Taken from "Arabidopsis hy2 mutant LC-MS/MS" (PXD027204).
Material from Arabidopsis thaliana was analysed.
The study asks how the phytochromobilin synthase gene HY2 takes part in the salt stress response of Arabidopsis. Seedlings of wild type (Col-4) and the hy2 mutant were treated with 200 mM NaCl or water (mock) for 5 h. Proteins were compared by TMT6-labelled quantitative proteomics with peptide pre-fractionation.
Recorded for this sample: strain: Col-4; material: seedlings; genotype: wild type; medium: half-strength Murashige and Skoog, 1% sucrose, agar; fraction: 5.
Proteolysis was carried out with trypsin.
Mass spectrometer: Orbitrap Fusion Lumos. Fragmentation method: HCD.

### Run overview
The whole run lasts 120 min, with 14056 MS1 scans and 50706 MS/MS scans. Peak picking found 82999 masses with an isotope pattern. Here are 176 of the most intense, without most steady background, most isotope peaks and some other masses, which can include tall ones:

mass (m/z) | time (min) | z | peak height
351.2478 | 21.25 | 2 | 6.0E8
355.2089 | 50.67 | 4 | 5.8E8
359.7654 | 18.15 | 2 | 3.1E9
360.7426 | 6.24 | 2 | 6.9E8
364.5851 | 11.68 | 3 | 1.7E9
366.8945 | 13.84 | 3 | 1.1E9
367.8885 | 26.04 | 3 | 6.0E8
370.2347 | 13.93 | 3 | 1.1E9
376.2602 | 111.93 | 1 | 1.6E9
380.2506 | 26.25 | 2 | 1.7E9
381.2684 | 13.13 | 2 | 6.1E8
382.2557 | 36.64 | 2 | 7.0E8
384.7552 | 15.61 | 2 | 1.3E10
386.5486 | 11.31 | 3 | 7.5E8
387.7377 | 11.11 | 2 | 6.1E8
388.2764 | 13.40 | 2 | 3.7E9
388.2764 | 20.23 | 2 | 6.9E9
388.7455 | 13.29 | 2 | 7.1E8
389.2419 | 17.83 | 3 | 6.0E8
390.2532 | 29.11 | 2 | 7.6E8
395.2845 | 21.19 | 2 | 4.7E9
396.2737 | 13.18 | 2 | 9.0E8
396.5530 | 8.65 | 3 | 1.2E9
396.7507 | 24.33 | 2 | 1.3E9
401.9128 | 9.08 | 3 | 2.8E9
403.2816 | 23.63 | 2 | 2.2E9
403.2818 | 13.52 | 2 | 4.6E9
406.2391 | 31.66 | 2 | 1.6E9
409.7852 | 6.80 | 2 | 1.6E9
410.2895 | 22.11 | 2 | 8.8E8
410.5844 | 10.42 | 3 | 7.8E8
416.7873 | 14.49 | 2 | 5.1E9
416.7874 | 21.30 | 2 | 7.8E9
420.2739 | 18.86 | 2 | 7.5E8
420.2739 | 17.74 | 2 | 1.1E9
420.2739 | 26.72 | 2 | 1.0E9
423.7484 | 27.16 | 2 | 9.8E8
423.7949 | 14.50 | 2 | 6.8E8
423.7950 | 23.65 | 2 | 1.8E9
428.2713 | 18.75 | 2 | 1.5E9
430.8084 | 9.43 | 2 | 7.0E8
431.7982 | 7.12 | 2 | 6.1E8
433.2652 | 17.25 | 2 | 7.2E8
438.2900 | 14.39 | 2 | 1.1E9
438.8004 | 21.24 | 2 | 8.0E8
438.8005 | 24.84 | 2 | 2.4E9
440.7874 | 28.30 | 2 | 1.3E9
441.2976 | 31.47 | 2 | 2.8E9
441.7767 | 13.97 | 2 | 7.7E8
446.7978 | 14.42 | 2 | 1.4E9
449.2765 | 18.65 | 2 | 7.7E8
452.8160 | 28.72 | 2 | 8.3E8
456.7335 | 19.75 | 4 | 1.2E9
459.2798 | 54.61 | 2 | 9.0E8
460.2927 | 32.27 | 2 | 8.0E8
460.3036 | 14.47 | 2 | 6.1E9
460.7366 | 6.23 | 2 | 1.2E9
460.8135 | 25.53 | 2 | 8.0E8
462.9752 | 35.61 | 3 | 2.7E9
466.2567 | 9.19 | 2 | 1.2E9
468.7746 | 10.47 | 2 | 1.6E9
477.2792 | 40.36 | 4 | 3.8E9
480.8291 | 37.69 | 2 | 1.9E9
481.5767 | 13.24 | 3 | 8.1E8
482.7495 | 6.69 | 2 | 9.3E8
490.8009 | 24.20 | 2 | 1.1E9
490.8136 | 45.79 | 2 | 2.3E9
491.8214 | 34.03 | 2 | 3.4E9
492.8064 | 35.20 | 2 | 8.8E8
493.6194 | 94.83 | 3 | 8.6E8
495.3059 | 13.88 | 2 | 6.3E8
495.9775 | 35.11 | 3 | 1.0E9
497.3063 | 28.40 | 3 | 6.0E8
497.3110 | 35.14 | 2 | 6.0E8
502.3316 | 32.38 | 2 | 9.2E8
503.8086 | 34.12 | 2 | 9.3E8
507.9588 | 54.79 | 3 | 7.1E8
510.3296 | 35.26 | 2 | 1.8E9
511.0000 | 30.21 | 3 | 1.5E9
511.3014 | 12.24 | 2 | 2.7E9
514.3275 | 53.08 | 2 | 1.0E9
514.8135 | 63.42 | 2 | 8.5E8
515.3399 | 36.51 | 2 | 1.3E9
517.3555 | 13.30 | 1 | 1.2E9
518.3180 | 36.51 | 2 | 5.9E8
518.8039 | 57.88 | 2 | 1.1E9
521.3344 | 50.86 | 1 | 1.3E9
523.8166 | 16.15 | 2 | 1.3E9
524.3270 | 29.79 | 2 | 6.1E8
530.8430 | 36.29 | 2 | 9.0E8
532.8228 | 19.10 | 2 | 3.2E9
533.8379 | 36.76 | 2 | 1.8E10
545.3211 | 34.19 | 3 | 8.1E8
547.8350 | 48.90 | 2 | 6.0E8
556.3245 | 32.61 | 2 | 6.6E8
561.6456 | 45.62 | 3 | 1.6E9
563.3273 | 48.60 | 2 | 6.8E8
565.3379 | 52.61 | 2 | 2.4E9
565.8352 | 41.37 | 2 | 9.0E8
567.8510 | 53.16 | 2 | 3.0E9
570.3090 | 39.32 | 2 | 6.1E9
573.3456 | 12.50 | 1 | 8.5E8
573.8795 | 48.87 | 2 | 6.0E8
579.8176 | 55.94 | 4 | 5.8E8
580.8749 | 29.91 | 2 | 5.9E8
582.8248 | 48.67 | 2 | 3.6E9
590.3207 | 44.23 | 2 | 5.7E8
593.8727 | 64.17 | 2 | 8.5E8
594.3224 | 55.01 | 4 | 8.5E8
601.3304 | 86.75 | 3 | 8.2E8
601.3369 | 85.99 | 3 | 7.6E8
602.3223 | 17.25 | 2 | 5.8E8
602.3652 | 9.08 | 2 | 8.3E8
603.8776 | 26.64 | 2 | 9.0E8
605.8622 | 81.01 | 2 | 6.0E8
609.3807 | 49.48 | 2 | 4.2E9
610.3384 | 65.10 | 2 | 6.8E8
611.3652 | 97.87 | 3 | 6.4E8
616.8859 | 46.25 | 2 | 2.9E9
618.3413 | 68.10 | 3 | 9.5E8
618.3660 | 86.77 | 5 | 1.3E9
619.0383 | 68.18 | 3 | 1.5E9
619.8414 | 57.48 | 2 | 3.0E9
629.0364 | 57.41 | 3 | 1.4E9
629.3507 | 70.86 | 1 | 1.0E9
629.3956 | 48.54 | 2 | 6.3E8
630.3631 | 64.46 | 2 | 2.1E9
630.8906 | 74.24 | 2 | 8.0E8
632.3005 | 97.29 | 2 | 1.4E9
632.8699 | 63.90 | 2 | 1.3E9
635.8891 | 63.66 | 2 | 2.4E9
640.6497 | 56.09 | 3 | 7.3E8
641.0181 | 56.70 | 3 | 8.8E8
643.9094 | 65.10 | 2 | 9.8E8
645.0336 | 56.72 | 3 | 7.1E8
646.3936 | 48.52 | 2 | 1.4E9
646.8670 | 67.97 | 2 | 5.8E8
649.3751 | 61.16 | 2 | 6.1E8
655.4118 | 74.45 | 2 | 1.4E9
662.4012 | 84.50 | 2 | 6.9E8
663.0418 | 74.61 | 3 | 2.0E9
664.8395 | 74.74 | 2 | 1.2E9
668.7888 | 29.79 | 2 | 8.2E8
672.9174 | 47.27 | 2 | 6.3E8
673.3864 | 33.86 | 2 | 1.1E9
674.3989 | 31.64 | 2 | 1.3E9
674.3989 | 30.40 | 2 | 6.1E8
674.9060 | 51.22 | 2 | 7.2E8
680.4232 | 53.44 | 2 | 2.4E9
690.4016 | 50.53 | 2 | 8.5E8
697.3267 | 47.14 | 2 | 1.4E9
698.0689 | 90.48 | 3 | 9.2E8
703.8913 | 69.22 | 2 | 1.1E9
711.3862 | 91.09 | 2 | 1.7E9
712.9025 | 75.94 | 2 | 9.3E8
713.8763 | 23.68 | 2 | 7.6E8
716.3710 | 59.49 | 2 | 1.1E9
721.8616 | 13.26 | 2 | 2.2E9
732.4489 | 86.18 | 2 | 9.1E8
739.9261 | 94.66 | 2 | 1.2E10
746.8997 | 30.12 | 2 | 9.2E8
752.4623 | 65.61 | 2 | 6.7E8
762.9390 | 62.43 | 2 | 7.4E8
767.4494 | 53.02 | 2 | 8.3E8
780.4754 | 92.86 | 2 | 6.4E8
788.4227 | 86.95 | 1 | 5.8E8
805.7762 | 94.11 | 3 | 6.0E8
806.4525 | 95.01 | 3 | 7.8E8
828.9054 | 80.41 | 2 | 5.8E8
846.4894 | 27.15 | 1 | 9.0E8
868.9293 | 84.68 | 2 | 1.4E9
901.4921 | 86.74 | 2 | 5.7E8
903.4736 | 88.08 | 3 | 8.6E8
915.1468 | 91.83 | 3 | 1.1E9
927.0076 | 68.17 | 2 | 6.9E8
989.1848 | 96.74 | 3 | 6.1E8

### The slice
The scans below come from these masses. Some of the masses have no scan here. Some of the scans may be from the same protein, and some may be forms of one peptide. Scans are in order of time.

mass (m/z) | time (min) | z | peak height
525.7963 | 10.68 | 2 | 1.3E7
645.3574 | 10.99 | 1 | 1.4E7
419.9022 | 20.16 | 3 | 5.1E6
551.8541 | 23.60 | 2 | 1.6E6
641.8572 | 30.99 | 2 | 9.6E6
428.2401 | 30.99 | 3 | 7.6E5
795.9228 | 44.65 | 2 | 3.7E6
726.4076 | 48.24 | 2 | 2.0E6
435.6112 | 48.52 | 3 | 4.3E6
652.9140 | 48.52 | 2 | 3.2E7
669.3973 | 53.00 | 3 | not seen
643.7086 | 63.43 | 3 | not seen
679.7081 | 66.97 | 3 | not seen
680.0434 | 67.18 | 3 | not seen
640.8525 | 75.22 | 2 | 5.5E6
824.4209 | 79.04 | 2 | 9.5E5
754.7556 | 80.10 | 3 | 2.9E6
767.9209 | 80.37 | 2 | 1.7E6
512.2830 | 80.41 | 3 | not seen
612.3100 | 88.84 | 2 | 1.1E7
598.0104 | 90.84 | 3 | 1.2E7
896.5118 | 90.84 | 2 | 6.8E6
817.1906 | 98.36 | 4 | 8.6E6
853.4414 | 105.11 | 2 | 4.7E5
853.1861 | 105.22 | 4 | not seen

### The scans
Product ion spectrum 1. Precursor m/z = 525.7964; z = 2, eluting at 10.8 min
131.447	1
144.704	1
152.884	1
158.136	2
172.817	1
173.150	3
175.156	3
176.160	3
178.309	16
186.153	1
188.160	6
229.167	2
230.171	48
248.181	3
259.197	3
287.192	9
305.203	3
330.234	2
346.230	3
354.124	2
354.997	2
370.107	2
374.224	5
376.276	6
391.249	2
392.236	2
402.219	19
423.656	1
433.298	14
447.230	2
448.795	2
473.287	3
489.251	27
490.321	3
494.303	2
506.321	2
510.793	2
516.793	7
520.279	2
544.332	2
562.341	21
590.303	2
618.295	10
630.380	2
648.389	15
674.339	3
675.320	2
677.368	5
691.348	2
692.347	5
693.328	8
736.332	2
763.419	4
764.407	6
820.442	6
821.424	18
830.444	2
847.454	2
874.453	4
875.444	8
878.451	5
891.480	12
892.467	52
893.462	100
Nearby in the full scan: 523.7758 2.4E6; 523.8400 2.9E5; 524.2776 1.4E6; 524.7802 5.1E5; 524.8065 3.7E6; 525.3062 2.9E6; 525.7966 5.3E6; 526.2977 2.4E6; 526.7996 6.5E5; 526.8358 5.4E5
Peak identities: 376.276 [y1 +K[+229.1629]] | 433.298 [y2 +G] | 490.321 [y3 +G] | 764.407 [y6 +C[+57.0215]GG] | 287.192 [b1 +[+229.1629]-G] | 447.230 [b2 +C[+57.0215]] | 618.295 [b5 +GGG] | 675.320 [b6 +G] | 473.287 [y3-NH3] | 259.197 [a1] | 516.793 [parent-H2O++] | 230.171 [intact tag]
Interpretation: [+229.1629]-GC[+57.0215]GGGGK[+229.1629] [possible, 50%]

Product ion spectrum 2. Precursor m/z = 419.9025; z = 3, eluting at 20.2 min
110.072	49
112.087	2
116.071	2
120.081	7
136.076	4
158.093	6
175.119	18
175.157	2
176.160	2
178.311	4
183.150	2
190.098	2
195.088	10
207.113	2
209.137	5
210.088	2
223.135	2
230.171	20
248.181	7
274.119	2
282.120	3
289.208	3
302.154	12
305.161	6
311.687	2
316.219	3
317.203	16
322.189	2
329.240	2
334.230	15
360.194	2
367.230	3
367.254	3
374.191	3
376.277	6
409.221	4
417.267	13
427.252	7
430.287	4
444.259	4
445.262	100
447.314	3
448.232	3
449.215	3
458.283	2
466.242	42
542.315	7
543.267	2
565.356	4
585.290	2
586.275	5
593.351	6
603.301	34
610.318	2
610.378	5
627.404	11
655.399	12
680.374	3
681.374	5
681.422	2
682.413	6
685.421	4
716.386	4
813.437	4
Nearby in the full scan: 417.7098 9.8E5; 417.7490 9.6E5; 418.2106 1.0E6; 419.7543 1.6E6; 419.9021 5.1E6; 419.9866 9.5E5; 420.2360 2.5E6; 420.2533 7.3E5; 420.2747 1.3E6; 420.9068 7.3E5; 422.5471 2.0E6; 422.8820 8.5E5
Peak identities: 175.119 [y1 +R] | 322.189 [y2 +F] | 409.221 [y3 +S] | 466.242 [y4 +G] | 603.301 [y5 +H] | 302.154 [y5++] | 716.386 [y6 +L] | 813.437 [y7 +P] | 317.203 [b1 +[+229.1629]-S] | 445.262 [b2 +Q] | 542.315 [b3 +P] | 655.399 [b4 +L] | 158.093 [y1-NH3] | 305.161 [y2-NH3] | 448.232 [y4-H2O] | 449.215 [y4-NH3] | 585.290 [y5-H2O] | 586.275 [y5-NH3] | 427.252 [b2-H2O] | 289.208 [a1] | 417.267 [a2] | 627.404 [a4] | 195.088 [internal HG] | 282.120 [internal HGS] | 110.072 [imm H] | 112.087 [imm R-NH3] | 120.081 [imm F] | 230.171 [intact tag]
Interpretation: [+229.1629]-SQPLHGSFR [confident, 99%]

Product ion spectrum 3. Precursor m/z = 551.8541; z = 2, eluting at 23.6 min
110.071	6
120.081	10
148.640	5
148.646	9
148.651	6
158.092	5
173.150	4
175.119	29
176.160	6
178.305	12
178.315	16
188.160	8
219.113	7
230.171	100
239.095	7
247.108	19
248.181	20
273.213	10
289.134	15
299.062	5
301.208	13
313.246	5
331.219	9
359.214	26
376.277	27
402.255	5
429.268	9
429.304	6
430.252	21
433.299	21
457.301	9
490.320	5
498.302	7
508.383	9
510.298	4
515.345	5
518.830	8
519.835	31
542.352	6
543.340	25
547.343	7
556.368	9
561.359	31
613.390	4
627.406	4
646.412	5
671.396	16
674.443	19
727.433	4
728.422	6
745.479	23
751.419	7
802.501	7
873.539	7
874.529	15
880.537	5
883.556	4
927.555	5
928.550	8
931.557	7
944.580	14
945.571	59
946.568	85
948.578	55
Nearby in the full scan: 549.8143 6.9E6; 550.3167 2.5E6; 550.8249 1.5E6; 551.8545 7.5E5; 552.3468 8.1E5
Peak identities: 376.277 [y1 +K[+229.1629]] | 433.299 [y2 +G] | 547.343 [y3 +N] | 646.412 [y4 +V] | 745.479 [y5 +V] | 802.501 [y6 +G] | 301.208 [b1 +[+229.1629]-A] | 457.301 [b3 +GV] | 556.368 [b4 +V] | 727.433 [b6 +NG] | 273.213 [a1] | 429.304 [a3] | 543.340 [parent-NH3++] | 230.171 [intact tag]
Interpretation: [+229.1629]-AGVVNGK[+229.1629] [probable, 85%]

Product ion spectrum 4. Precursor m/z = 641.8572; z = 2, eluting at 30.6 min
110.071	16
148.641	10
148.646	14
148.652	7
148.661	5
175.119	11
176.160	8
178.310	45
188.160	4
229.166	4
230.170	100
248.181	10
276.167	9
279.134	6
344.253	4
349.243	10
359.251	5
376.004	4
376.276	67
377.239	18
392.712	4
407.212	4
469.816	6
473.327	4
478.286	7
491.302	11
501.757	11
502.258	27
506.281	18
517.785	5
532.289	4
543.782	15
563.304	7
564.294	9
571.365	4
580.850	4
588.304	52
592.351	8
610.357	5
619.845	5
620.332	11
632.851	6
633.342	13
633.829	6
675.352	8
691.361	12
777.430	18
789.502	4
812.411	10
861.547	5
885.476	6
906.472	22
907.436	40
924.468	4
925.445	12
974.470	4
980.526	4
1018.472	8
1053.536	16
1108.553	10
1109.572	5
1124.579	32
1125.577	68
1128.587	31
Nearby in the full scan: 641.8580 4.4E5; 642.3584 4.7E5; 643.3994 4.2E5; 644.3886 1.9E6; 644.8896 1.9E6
Peak identities: 376.276 [y1 +K[+229.1629]] | 491.302 [y2 +D] | 592.351 [y3 +T] | 777.430 [y5 +GQ] | 906.472 [y6 +E] | 377.239 [b1 +[+229.1629]-F] | 506.281 [b2 +E] | 563.304 [b3 +G] | 691.361 [b4 +Q] | 907.436 [b6 +TD] | 359.251 [y1-NH3] | 349.243 [a1] | 478.286 [a2] | 632.851 [parent-H2O++] | 633.342 [parent-NH3++] | 230.170 [intact tag]
Interpretation: [+229.1629]-FEGQTDK[+229.1629] [confident, 99%]

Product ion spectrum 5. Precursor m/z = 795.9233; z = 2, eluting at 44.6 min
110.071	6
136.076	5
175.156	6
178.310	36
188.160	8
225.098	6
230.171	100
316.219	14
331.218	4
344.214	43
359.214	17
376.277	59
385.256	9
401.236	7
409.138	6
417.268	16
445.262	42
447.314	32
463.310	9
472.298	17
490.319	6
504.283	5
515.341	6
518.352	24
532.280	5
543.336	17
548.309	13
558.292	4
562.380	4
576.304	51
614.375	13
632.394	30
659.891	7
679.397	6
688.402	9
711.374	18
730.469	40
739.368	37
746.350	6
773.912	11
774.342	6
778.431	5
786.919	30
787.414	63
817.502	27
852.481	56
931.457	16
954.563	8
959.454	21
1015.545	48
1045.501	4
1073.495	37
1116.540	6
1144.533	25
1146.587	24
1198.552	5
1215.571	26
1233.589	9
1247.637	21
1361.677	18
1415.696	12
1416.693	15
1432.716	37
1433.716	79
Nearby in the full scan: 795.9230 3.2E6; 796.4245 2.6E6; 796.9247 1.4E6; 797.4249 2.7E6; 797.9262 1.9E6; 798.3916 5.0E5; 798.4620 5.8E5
Peak identities: 376.277 [y1 +K[+229.1629]] | 447.314 [y2 +A] | 518.352 [y3 +A] | 632.394 [y4 +N] | 852.481 [y6 +GY] | 1015.545 [y7 +Y] | 1146.587 [y8 +M] | 1247.637 [y9 +T] | 344.214 [b1 +[+229.1629]-N] | 445.262 [b2 +T] | 576.304 [b3 +M] | 739.368 [b4 +Y] | 959.454 [b6 +GY] | 1073.495 [b7 +N] | 1144.533 [b8 +A] | 1215.571 [b9 +A] | 778.431 [y5-NH3] | 558.292 [b3-H2O] | 1198.552 [b9-NH3] | 316.219 [a1] | 417.268 [a2] | 548.309 [a3] | 711.374 [a4] | 931.457 [a6] | 1045.501 [a7] | 1116.540 [a8] | 786.919 [parent-H2O++] | 787.414 [parent-NH3++] | 136.076 [imm Y] | 230.171 [intact tag]
Interpretation: [+229.1629]-NTMYGYNAAK[+229.1629] [confident, 99%]

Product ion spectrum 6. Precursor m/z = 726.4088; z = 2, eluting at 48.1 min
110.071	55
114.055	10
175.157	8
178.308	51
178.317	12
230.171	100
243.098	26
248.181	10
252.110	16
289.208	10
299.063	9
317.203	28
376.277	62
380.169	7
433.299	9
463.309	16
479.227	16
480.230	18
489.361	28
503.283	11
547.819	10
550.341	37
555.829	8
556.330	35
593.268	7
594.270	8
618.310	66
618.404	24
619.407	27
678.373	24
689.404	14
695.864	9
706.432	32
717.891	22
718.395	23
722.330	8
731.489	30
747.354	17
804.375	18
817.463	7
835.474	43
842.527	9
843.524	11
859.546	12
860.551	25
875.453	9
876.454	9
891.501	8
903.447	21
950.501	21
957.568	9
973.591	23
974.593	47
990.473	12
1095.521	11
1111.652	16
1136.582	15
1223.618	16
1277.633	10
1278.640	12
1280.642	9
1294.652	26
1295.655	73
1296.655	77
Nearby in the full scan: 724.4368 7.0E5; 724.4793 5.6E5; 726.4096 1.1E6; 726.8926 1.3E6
Peak identities: 376.277 [y1 +K[+229.1629]] | 489.361 [y2 +I] | 618.404 [y3 +E] | 731.489 [y4 +L] | 859.546 [y5 +Q] | 973.591 [y6 +N] | 555.829 [y7++ +H] | 114.055 [b1 +[+42.0106]-A] | 243.098 [b2 +E] | 479.227 [b4 +VH] | 593.268 [b5 +N] | 842.527 [y5-NH3] | 717.891 [parent-NH3++] | 380.169 [internal HNQ] | 110.071 [imm H] | 230.171 [intact tag] | 718.395 [parent-NH3++ isotope]
Interpretation: [+42.0106]-AEVHNQLEIK[+229.1629] [confident, 99%]
Another precursor seems to contribute: [+229.1629]-SWDEGVSSK[+229.1629] (2+, m/z 726.89): 463.309 [y2] | 503.283 [b2] | 550.341 [y3] | 618.310 [b3] | 706.432 [y5] | 747.354 [b4] | 804.375 [b5] | 835.474 [y6] | 903.447 [b6] | 950.501 [y7] | 990.473 [b7] | 1136.582 [y8]

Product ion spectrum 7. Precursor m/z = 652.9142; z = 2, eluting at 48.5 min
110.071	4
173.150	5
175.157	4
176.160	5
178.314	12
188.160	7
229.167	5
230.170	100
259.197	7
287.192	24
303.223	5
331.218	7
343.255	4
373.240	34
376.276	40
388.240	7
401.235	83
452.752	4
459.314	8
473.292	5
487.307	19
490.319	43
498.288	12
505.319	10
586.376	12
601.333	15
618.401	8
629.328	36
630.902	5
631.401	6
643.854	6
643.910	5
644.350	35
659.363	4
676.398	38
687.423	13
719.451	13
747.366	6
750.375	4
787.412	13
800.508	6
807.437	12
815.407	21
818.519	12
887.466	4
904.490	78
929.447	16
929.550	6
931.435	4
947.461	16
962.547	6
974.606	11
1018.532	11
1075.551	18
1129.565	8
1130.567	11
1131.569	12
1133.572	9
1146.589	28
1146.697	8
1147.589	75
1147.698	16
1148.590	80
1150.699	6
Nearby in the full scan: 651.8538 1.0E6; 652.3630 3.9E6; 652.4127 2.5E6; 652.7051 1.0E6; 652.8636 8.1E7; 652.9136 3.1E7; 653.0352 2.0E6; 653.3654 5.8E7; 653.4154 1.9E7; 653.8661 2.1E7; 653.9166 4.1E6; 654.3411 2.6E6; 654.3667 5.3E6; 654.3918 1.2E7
Peak identities: 376.276 [y1 +K[+229.1629]] | 505.319 [y2 +E] | 618.401 [y3 +I] | 719.451 [y4 +T] | 818.519 [y5 +V] | 974.606 [y7 +GV] | 331.218 [b1 +[+229.1629]-T] | 388.240 [b2 +G] | 487.307 [b3 +V] | 586.376 [b4 +V] | 687.423 [b5 +T] | 800.508 [b6 +I] | 929.550 [b7 +E] | 303.223 [a1] | 459.314 [a3] | 643.910 [parent-H2O++] | 230.170 [intact tag]
Interpretation: [+229.1629]-TGVVTIEK[+229.1629] [confident, 99%]
Another precursor seems to contribute: [+229.1629]-GNPMWNK[+229.1629] (2+, m/z 652.86): 401.235 [b2] | 490.319 [y2] | 498.288 [b3] | 629.328 [b4] | 676.398 [y3] | 807.437 [y4] | 815.407 [b5] | 904.490 [y5] | 929.447 [b6] | 1018.532 [y6]

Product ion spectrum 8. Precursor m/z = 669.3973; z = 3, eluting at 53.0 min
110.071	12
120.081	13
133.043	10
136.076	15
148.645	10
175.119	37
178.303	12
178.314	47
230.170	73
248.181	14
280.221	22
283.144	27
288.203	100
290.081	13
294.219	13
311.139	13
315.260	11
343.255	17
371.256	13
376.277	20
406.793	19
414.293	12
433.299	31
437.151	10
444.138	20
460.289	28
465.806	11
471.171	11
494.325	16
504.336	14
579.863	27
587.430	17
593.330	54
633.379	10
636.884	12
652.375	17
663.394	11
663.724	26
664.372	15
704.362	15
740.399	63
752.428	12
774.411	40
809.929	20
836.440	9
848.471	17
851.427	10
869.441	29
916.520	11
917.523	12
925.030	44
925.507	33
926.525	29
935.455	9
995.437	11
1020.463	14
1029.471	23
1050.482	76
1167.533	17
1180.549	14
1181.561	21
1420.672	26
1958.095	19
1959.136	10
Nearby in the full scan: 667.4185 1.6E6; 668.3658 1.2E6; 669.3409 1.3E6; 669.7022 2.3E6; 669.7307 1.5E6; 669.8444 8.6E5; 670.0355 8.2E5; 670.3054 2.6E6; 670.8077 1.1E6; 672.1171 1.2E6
Peak identities: 376.277 [y1 +K[+229.1629]] | 504.336 [y2 +Q] | 633.379 [y3 +E] | 848.471 [y5 +NT] | 343.255 [b1 +[+229.1629]-I] | 465.806 [b4++ +K[+229.1629]ET] | 579.863 [b6++ +LD] | 636.884 [b7++ +N] | 315.260 [a1] | 663.394 [parent-H2O+++] | 663.724 [parent-NH3+++] | 230.170 [intact tag]
Interpretation: [+229.1629]-IK[+229.1629]ETLDNTEQK[+229.1629] [probable, 90%]

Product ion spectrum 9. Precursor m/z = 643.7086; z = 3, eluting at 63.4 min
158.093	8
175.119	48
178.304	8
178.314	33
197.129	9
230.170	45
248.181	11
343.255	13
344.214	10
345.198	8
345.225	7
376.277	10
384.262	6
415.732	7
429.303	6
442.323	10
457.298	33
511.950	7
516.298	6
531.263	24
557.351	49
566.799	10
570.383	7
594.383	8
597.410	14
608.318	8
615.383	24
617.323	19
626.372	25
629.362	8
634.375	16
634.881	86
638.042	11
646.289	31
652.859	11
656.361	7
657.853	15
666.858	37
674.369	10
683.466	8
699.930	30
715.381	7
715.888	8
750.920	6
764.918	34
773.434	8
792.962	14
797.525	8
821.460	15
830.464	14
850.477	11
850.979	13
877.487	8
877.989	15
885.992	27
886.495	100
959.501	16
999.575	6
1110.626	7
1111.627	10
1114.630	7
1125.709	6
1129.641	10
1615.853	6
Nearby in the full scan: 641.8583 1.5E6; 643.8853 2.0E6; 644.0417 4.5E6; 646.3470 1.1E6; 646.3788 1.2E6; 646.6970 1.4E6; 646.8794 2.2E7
Peak identities: 175.119 [y1 +R] | 597.410 [y5] | 797.525 [y7 +TV] | 699.930 [y10++ +DK[+229.1629]E] | 792.962 [y12++ +AD] | 345.198 [b1 +[+229.1629]-D] | 531.263 [b3 +AD] | 646.289 [b4 +D] | 566.799 [b6++ +K[+229.1629]E] | 617.323 [b7++ +T] | 666.858 [b8++ +V] | 715.381 [b9++ +P] | 764.918 [b10++ +V] | 821.460 [b11++ +L] | 158.093 [y1-NH3] | 384.262 [y3-NH3] | 608.318 [b7-H2O++] | 657.853 [b8-H2O++] | 230.170 [intact tag] | 715.888 [b9++ isotope]
Interpretation: [+229.1629]-DADDK[+229.1629]ETVPVLLR [confident, 99%]

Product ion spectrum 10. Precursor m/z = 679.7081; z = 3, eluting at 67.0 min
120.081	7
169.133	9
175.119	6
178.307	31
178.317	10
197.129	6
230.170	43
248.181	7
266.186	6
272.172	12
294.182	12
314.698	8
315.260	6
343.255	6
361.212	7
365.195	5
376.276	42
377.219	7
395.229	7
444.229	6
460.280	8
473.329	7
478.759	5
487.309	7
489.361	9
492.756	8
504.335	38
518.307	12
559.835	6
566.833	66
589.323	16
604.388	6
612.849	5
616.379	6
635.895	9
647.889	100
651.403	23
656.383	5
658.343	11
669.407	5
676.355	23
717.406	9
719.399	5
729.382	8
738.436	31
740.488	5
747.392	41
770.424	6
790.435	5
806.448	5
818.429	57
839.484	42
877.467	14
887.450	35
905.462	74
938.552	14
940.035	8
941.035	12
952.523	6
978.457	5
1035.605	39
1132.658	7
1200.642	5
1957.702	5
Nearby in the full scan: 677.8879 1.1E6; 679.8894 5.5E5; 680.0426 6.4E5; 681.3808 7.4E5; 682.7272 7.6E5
Peak identities: 376.276 [y1 +K[+229.1629]] | 504.335 [y2 +Q] | 651.403 [y3 +F] | 738.436 [y4 +S] | 839.484 [y5 +T] | 938.552 [y6 +V] | 1035.605 [y7 +P] | 518.307 [y7++] | 1132.658 [y8 +P] | 566.833 [y8++] | 361.212 [b1 +[+229.1629]-M] | 460.280 [b2 +V] | 589.323 [b3 +E] | 676.355 [b4 +S] | 747.392 [b5 +A] | 818.429 [b6 +A] | 905.462 [b7 +S] | 487.309 [y2-NH3] | 658.343 [b4-H2O] | 729.382 [b5-H2O] | 887.450 [b7-H2O] | 719.399 [a5] | 790.435 [a6] | 877.467 [a7] | 169.133 [internal PV-CO] | 197.129 [internal PV] | 294.182 [internal PPV] | 395.229 [internal PPVT] | 120.081 [imm F] | 230.170 [intact tag]
Interpretation: [+229.1629]-MVESAASPPVTSFQK[+229.1629] [confident, 99%]

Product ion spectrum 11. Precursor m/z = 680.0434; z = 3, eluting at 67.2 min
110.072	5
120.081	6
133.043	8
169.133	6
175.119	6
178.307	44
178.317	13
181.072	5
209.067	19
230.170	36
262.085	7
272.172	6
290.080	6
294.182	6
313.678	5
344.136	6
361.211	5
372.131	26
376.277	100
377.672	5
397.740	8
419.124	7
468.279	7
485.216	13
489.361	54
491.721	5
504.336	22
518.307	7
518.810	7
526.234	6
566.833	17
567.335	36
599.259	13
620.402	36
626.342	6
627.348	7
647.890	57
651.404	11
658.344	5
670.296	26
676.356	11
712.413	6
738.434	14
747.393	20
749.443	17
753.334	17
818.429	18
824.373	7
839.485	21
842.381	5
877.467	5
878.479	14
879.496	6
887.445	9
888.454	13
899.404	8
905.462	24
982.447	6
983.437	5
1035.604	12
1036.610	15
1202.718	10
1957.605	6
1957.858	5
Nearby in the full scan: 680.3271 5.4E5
Peak identities: 376.277 [y1 +K[+229.1629]] | 504.336 [y2 +Q] | 651.404 [y3 +F] | 738.434 [y4 +S] | 839.485 [y5 +T] | 1035.604 [y7 +PV] | 518.307 [y7++] | 566.833 [y8++ +P] | 361.211 [b1 +[+229.1629]-M] | 676.356 [b4 +VES] | 747.393 [b5 +A] | 818.429 [b6 +A] | 905.462 [b7 +S] | 658.344 [b4-H2O] | 887.445 [b7-H2O] | 877.467 [a7] | 294.182 [internal PPV] | 120.081 [imm F] | 230.170 [intact tag] | 518.810 [y7++ isotope] | 567.335 [y8++ isotope] | 888.454 [b7-H2O isotope] | 1036.610 [y7 isotope]
Interpretation: [+229.1629]-MVESAASPPVTSFQK[+229.1629] at M+1 [confident, 99%]

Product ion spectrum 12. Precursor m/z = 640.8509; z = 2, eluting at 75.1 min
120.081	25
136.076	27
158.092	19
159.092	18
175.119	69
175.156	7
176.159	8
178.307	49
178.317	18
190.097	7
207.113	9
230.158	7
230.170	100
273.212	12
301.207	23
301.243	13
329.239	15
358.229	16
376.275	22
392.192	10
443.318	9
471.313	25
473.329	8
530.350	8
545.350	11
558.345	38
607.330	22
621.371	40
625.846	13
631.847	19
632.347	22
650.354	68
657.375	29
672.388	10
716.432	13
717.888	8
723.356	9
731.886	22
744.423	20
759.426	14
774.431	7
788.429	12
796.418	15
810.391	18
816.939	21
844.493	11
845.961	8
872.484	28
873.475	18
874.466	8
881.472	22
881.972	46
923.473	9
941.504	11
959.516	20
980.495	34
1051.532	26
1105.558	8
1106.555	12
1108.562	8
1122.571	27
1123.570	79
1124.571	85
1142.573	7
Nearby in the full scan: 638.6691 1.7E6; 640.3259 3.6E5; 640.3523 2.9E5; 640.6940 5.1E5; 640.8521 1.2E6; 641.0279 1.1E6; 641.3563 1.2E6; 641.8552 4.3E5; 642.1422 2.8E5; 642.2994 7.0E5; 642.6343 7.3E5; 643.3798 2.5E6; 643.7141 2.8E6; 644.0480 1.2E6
Peak identities: 175.119 [y1 +R] | 723.356 [y5] | 810.391 [y6 +S] | 923.473 [y7 +L] | 980.495 [y8 +G] | 301.207 [b1 +[+229.1629]-A] | 358.229 [b2 +G] | 471.313 [b3 +L] | 558.345 [b4 +S] | 744.423 [b5 +W] | 872.484 [b6 +Q] | 959.516 [b7 +S] | 158.092 [y1-NH3] | 392.192 [y3-NH3] | 941.504 [b7-H2O] | 273.212 [a1] | 443.318 [a3] | 530.350 [a4] | 716.432 [a5] | 844.493 [a6] | 631.847 [parent-H2O++] | 120.081 [imm F] | 159.092 [imm W] | 230.170 [intact tag] | 632.347 [parent-H2O++ isotope]
Interpretation: [+229.1629]-AGLSWQSFR [confident, 99%]

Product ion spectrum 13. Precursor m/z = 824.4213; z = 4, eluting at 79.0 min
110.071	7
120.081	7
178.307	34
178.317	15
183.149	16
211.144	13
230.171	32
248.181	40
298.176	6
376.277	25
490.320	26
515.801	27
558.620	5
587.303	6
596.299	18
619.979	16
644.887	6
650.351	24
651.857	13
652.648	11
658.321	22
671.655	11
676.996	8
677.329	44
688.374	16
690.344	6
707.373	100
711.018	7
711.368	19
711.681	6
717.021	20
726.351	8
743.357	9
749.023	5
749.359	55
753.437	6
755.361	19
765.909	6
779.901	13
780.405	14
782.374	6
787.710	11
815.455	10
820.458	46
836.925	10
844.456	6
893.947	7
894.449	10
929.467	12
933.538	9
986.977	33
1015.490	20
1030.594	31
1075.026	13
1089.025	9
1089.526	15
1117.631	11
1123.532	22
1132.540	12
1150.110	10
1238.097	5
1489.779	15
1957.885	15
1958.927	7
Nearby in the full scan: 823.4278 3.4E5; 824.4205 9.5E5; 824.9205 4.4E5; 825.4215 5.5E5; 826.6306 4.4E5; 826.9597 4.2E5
Peak identities: none made
Interpretation: no reliable match

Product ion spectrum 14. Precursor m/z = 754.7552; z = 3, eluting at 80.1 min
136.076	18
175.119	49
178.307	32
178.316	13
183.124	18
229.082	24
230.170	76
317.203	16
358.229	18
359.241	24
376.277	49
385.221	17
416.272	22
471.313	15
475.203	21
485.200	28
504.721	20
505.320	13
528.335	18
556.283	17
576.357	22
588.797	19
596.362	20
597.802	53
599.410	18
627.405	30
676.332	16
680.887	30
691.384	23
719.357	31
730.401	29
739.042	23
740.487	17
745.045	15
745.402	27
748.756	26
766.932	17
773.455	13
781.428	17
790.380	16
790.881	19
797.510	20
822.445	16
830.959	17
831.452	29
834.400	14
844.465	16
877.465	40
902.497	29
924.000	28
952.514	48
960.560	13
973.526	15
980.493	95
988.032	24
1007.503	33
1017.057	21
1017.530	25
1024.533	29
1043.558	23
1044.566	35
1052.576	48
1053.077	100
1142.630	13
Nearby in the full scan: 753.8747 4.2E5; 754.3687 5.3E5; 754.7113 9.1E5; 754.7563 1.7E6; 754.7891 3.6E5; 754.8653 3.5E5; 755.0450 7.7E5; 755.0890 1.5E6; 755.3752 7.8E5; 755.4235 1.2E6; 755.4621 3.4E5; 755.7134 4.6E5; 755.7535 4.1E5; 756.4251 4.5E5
Peak identities: 175.119 [y1 +R] | 359.241 [y3 +AI] | 773.455 [y7] | 902.497 [y8 +E] | 1017.530 [y9 +D] | 766.932 [y12++ +ASK[+229.1629]] | 830.959 [y13++ +Q] | 924.000 [y14++ +W] | 973.526 [y15++ +V] | 317.203 [b1 +[+229.1629]-S] | 416.272 [b2 +V] | 680.887 [b8++] | 745.402 [b9++ +E] | 831.452 [b11++ +AT] | 952.514 [b13++ +LE] | 988.032 [b14++ +A] | 1044.566 [b15++ +I] | 822.445 [b11-H2O++] | 748.756 [parent-H2O+++] | 230.170 [intact tag]
Interpretation: [+229.1629]-SVWQASK[+229.1629]DEATLEAIR [confident, 99%]

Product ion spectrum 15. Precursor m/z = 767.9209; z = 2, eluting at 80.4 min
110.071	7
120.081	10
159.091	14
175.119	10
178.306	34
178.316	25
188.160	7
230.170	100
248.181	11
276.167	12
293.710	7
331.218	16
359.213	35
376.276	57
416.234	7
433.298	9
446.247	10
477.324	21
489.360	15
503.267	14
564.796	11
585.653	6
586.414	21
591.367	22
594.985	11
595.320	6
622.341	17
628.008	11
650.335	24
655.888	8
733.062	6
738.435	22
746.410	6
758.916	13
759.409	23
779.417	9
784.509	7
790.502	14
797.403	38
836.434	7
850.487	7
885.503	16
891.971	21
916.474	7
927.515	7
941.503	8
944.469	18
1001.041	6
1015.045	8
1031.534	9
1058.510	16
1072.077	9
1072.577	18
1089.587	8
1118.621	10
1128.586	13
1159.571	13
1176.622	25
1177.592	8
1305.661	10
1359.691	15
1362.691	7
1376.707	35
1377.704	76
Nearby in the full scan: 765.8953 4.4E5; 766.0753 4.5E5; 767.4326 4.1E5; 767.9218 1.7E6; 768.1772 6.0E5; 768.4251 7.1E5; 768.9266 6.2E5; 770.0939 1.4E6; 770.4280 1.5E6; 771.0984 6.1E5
Peak identities: 376.276 [y1 +K[+229.1629]] | 477.324 [y2 +T] | 591.367 [y3 +N] | 738.435 [y4 +F] | 885.503 [y5 +F] | 1089.587 [y7 +GF] | 1176.622 [y8 +S] | 359.213 [b1 +[+229.1629]-E] | 446.247 [b2 +S] | 503.267 [b3 +G] | 650.335 [b4 +F] | 797.403 [b5 +F] | 944.469 [b6 +F] | 1058.510 [b7 +N] | 1159.571 [b8 +T] | 331.218 [a1] | 622.341 [a4] | 916.474 [a6] | 758.916 [parent-H2O++] | 759.409 [parent-NH3++] | 120.081 [imm F] | 230.170 [intact tag]
Interpretation: [+229.1629]-ESGFFFNTK[+229.1629] [confident, 99%]

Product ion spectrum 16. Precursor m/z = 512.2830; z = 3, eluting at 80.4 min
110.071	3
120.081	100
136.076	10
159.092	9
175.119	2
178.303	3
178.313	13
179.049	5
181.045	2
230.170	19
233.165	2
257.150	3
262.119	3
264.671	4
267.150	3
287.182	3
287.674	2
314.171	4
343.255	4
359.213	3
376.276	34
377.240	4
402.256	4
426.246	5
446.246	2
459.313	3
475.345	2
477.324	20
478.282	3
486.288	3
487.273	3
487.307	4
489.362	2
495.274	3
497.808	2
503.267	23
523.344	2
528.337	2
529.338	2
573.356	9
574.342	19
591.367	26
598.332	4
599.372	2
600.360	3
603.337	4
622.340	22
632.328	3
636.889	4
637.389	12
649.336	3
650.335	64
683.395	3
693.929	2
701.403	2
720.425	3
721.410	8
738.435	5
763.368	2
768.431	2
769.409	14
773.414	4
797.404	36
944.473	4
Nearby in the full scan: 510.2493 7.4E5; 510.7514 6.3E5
Same neutral mass as scan 15, in a different charge state and at about the same time. The peaks in common include that scan's b3, b4, b5, b6, y1, y2, y3 and y4.
Peak identities: 376.276 [y1 +K[+229.1629]] | 477.324 [y2 +T] | 591.367 [y3 +N] | 738.435 [y4 +F] | 359.213 [b1 +[+229.1629]-E] | 446.246 [b2 +S] | 503.267 [b3 +G] | 650.335 [b4 +F] | 797.404 [b5 +F] | 944.473 [b6 +F] | 459.313 [y2-H2O] | 573.356 [y3-H2O] | 574.342 [y3-NH3] | 287.182 [y3-H2O++] | 287.674 [y3-NH3++] | 720.425 [y4-H2O] | 721.410 [y4-NH3] | 632.328 [b4-H2O] | 622.340 [a4] | 769.409 [a5] | 262.119 [internal FN] | 120.081 [imm F] | 230.170 [intact tag]
Interpretation: [+229.1629]-ESGFFFNTK[+229.1629] [confident, 99%]

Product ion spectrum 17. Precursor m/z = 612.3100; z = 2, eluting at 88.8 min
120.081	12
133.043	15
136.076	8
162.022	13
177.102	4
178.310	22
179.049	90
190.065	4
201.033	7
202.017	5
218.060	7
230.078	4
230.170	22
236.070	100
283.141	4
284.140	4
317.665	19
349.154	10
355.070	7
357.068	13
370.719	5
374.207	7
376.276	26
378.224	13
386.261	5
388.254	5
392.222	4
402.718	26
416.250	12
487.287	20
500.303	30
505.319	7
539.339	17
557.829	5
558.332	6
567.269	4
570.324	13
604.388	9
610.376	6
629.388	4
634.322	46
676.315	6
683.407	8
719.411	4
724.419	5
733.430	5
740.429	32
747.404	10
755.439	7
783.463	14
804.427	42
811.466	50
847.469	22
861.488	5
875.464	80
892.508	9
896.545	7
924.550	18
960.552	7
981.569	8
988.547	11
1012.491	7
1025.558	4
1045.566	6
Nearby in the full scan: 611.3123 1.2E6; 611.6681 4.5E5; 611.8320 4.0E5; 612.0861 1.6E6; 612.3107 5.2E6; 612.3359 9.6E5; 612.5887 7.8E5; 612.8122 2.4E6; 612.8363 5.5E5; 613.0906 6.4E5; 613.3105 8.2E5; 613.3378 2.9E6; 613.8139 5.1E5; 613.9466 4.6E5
Peak identities: none made
Interpretation: not identified

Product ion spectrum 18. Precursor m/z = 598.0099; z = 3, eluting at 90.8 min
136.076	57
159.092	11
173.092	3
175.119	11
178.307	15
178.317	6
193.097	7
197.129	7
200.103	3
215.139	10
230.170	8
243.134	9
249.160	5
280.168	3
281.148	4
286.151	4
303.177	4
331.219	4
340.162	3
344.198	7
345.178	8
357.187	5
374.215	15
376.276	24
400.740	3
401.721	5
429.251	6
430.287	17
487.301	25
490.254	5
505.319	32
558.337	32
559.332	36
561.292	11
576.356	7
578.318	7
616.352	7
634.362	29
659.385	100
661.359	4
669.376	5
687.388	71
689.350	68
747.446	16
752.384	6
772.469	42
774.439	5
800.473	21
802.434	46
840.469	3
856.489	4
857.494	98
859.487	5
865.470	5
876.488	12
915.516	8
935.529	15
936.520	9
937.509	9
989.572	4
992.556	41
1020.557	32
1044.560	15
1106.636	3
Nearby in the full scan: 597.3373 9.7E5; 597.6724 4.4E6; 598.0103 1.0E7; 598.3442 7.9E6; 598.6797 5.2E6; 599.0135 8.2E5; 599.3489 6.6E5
Peak identities: 175.119 [y1 +R] | 303.177 [y2 +Q] | 374.215 [y3 +A] | 487.301 [y4 +L] | 558.337 [y5 +A] | 659.385 [y6 +T] | 772.469 [y7 +I] | 935.529 [y8 +Y] | 992.556 [y9 +G] | 331.219 [b1 +[+229.1629]-T] | 430.287 [b2 +V] | 559.332 [b3 +E] | 687.388 [b4 +Q] | 800.473 [b5 +L] | 857.494 [b6 +G] | 1020.557 [b7 +Y] | 286.151 [y2-NH3] | 357.187 [y3-NH3] | 669.376 [b4-H2O] | 840.469 [b6-NH3] | 173.092 [internal TA] | 197.129 [internal IT-H2O] | 200.103 [internal AQ] | 215.139 [internal IT] | 136.076 [imm Y] | 230.170 [intact tag]
Interpretation: [+229.1629]-TVEQLGYITALAQR [confident, 99%]
Another precursor seems to contribute: [+229.1629]-MEAQILELEEK[+229.1629] (3+, m/z 597.67): 376.276 [y1] | 490.254 [b2] | 505.319 [y2] | 561.292 [b3] | 634.362 [y3] | 689.350 [b4] | 747.446 [y4] | 802.434 [b5] | 876.488 [y5] | 915.516 [b6] | 989.572 [y6] | 1044.560 [b7]

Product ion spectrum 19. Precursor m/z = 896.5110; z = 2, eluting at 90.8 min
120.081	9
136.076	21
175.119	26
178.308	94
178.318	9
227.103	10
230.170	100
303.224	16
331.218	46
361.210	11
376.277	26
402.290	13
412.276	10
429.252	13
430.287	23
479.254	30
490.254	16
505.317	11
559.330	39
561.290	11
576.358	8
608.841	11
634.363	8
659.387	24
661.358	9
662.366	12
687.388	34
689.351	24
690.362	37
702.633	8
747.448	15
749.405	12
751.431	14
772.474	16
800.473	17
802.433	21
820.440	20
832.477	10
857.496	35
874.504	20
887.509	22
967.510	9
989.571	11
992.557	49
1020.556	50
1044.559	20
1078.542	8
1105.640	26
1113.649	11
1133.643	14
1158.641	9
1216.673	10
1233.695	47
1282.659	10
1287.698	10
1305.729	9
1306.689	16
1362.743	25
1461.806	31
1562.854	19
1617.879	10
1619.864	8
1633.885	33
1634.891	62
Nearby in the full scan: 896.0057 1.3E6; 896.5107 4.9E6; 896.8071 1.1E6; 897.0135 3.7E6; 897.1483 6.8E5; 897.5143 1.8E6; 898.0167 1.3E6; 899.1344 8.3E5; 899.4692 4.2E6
The same neutral mass as scan 18, at another charge and at about the same time. Recurring here: scan 18's b4, b5, b6, b7, y1, y6, y7 and y9.
Peak identities: 175.119 [y1 +R] | 659.387 [y6] | 772.474 [y7 +I] | 992.557 [y9 +GY] | 1105.640 [y10 +L] | 1233.695 [y11 +Q] | 1362.743 [y12 +E] | 1461.806 [y13 +V] | 331.218 [b1 +[+229.1629]-T] | 430.287 [b2 +V] | 559.330 [b3 +E] | 687.388 [b4 +Q] | 800.473 [b5 +L] | 857.496 [b6 +G] | 1020.556 [b7 +Y] | 1133.643 [b8 +I] | 1305.729 [b10 +TA] | 608.841 [y11-NH3++] | 412.276 [b2-H2O] | 1216.673 [b9-H2O] | 303.224 [a1] | 402.290 [a2] | 887.509 [parent-H2O++] | 136.076 [imm Y] | 230.170 [intact tag]
Interpretation: [+229.1629]-TVEQLGYITALAQR [confident, 99%]
Another precursor seems to contribute: [+229.1629]-MEAQILELEEK[+229.1629] (2+, m/z 896.00): 376.277 [y1] | 490.254 [b2] | 505.317 [y2] | 561.290 [b3] | 634.363 [y3] | 689.351 [b4] | 747.448 [y4] | 802.433 [b5] | 989.571 [y6] | 1044.559 [b7]

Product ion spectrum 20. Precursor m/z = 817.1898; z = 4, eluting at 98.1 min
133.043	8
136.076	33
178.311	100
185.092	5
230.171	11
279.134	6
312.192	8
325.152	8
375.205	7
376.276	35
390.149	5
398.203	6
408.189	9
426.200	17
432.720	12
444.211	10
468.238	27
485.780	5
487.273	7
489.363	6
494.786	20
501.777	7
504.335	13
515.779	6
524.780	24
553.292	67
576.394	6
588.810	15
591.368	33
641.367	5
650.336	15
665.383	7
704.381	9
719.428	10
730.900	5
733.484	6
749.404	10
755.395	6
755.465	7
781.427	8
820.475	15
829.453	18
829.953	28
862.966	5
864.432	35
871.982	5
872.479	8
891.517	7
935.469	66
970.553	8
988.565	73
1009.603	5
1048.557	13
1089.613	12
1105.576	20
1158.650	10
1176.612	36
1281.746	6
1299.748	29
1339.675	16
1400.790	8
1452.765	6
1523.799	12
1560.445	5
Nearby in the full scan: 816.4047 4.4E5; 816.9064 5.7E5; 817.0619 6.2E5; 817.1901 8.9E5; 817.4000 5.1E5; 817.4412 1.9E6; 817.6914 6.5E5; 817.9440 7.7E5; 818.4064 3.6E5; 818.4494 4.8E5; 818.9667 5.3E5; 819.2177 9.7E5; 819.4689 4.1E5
Peak identities: none made
Interpretation: no peptide assigned

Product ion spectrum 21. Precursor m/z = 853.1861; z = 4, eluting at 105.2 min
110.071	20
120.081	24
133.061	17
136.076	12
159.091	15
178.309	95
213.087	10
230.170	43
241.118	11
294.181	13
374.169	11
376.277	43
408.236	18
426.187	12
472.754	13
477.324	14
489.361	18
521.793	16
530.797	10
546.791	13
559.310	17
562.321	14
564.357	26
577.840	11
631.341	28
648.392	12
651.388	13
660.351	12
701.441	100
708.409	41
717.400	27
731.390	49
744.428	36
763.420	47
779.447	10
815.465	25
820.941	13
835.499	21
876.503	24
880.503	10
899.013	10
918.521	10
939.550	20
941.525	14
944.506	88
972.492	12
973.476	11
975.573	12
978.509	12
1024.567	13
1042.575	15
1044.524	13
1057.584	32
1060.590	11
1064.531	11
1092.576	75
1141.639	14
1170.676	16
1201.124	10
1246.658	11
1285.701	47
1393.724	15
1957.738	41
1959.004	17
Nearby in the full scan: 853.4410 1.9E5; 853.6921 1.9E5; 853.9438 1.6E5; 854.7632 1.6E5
Peak identities: 376.277 [y1 +K[+229.1629]] | 477.324 [y2 +T] | 564.357 [y3 +S] | 651.388 [y4 +S] | 708.409 [y5 +G] | 779.447 [y6 +A] | 880.503 [y7 +T] | 1092.576 [y9 +PD] | 546.791 [y9++] | 631.341 [b3 +[+229.1629]-SWQ] | 744.428 [b4 +L] | 815.465 [b5 +A] | 944.506 [b6 +E] | 1057.584 [b7 +I] | 1170.676 [b8 +L] | 1285.701 [b9 +D] | 120.081 [imm F] | 159.091 [imm W] | 230.170 [intact tag]
Interpretation: [+229.1629]-SWQLAEILDPSQC[+57.0215]FQATLPDTAGSSTK[+229.1629] [probable, 90%]
Another precursor seems to contribute: [+229.1629]-TLFGIDVVPADGVAPVWNSDVR (3+, m/z 852.80): 648.392 [b4] | 876.503 [b6] | 972.492 [y8] | 975.573 [b7]

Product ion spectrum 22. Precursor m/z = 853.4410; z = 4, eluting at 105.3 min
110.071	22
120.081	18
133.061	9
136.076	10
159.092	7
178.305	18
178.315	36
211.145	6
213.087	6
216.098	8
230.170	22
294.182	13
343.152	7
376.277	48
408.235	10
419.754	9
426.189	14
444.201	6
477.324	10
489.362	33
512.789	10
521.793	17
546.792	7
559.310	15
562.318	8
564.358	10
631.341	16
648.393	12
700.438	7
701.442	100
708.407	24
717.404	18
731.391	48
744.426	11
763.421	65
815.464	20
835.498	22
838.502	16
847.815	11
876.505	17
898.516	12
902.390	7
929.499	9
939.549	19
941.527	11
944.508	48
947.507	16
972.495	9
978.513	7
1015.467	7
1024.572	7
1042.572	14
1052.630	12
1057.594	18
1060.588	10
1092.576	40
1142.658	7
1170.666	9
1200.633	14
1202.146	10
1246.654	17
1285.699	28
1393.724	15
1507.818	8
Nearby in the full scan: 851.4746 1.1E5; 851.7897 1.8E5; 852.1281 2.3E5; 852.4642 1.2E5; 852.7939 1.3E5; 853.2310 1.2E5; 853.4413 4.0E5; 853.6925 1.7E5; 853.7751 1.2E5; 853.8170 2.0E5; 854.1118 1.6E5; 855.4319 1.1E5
Peak identities: 376.277 [y1 +K[+229.1629]] | 477.324 [y2 +T] | 564.358 [y3 +S] | 708.407 [y5 +GS] | 1092.576 [y9] | 546.792 [y9++] | 631.341 [b3 +[+229.1629]-SWQ] | 744.426 [b4 +L] | 815.464 [b5 +A] | 944.508 [b6 +E] | 1057.594 [b7 +I] | 1170.666 [b8 +L] | 1285.699 [b9 +D] | 216.098 [internal AGS] | 120.081 [imm F] | 159.092 [imm W] | 230.170 [intact tag]
Interpretation: [+229.1629]-SWQLAEILDPSQC[+57.0215]FQATLPDTAGSSTK[+229.1629] at M+1 [probable, 90%]

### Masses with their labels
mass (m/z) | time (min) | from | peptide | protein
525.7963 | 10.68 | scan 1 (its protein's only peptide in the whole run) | [+229.1629]-GC[+57.0215]GGGGK[+229.1629] (only a guess) | ROPGAP2, if the peptide is right (rests on one peptide)
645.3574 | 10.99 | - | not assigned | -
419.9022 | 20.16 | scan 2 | [+229.1629]-SQPLHGSFR | PXM16
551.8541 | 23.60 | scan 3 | [+229.1629]-AGVVNGK[+229.1629] | TOR1
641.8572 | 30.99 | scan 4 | [+229.1629]-FEGQTDK[+229.1629] | PXM16 (or a close relative)
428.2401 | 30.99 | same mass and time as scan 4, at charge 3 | [+229.1629]-FEGQTDK[+229.1629] | PXM16 (or a close relative)
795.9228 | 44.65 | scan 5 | [+229.1629]-NTMYGYNAAK[+229.1629] | CPN60B4
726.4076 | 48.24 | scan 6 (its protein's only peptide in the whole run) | [+42.0106]-AEVHNQLEIK[+229.1629] | MUB1 (rests on one peptide)
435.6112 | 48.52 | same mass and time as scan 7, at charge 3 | [+229.1629]-TGVVTIEK[+229.1629] | CPN60B4
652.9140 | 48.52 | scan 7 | [+229.1629]-TGVVTIEK[+229.1629] | CPN60B4
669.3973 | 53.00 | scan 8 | [+229.1629]-IK[+229.1629]ETLDNTEQK[+229.1629] | CPN60B4
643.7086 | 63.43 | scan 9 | [+229.1629]-DADDK[+229.1629]ETVPVLLR | PXM16
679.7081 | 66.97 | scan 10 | [+229.1629]-MVESAASPPVTSFQK[+229.1629] | TOR1
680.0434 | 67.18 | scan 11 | [+229.1629]-MVESAASPPVTSFQK[+229.1629] at M+1 | TOR1
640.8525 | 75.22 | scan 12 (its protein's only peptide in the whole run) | [+229.1629]-AGLSWQSFR | RPL2-N (rests on one peptide)
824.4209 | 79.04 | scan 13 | not assigned | -
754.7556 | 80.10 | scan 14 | [+229.1629]-SVWQASK[+229.1629]DEATLEAIR | TOR1 (or a close relative)
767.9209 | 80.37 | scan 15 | [+229.1629]-ESGFFFNTK[+229.1629] | TPR3
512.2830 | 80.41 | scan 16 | [+229.1629]-ESGFFFNTK[+229.1629] | TPR3
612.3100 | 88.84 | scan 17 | not assigned | -
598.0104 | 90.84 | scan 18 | [+229.1629]-TVEQLGYITALAQR | PXM16
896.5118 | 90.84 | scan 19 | [+229.1629]-TVEQLGYITALAQR | PXM16
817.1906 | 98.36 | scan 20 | not assigned | -
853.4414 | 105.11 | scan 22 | [+229.1629]-SWQLAEILDPSQC[+57.0215]FQATLPDTAGSSTK[+229.1629] at M+1 | TPR3
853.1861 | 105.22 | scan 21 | [+229.1629]-SWQLAEILDPSQC[+57.0215]FQATLPDTAGSSTK[+229.1629] | TPR3

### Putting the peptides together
- Scans 2, 4, 9, 18 and 19: 4 peptides of Insulin-degrading enzyme-like 1, peroxisomal (PXM16, O22941). These scans cover residues 446-452, 500-512, 789-802 and 955-963 of its 970 residues. 1 of the peptides could also come from a close relative.
- Scans 3, 10, 11 and 14: 3 peptides of Microtubule-associated protein TORTIFOLIA1 (TOR1, Q9T041). These scans cover residues 198-212, 474-480 and 671-686 of its 864 residues. 1 of the peptides could also come from a close relative.
- Scans 5, 7 and 8: 3 peptides of Chaperonin 60 subunit beta 4, chloroplastic (CPN60B4, Q9C667). These scans cover residues 210-217, 467-477 and 514-523 of its 611 residues.
- Scans 15, 16, 21 and 22: 2 peptides of Topless-related protein 3 (TPR3, Q84JM4). These scans cover residues 31-39 and 729-755 of its 1108 residues.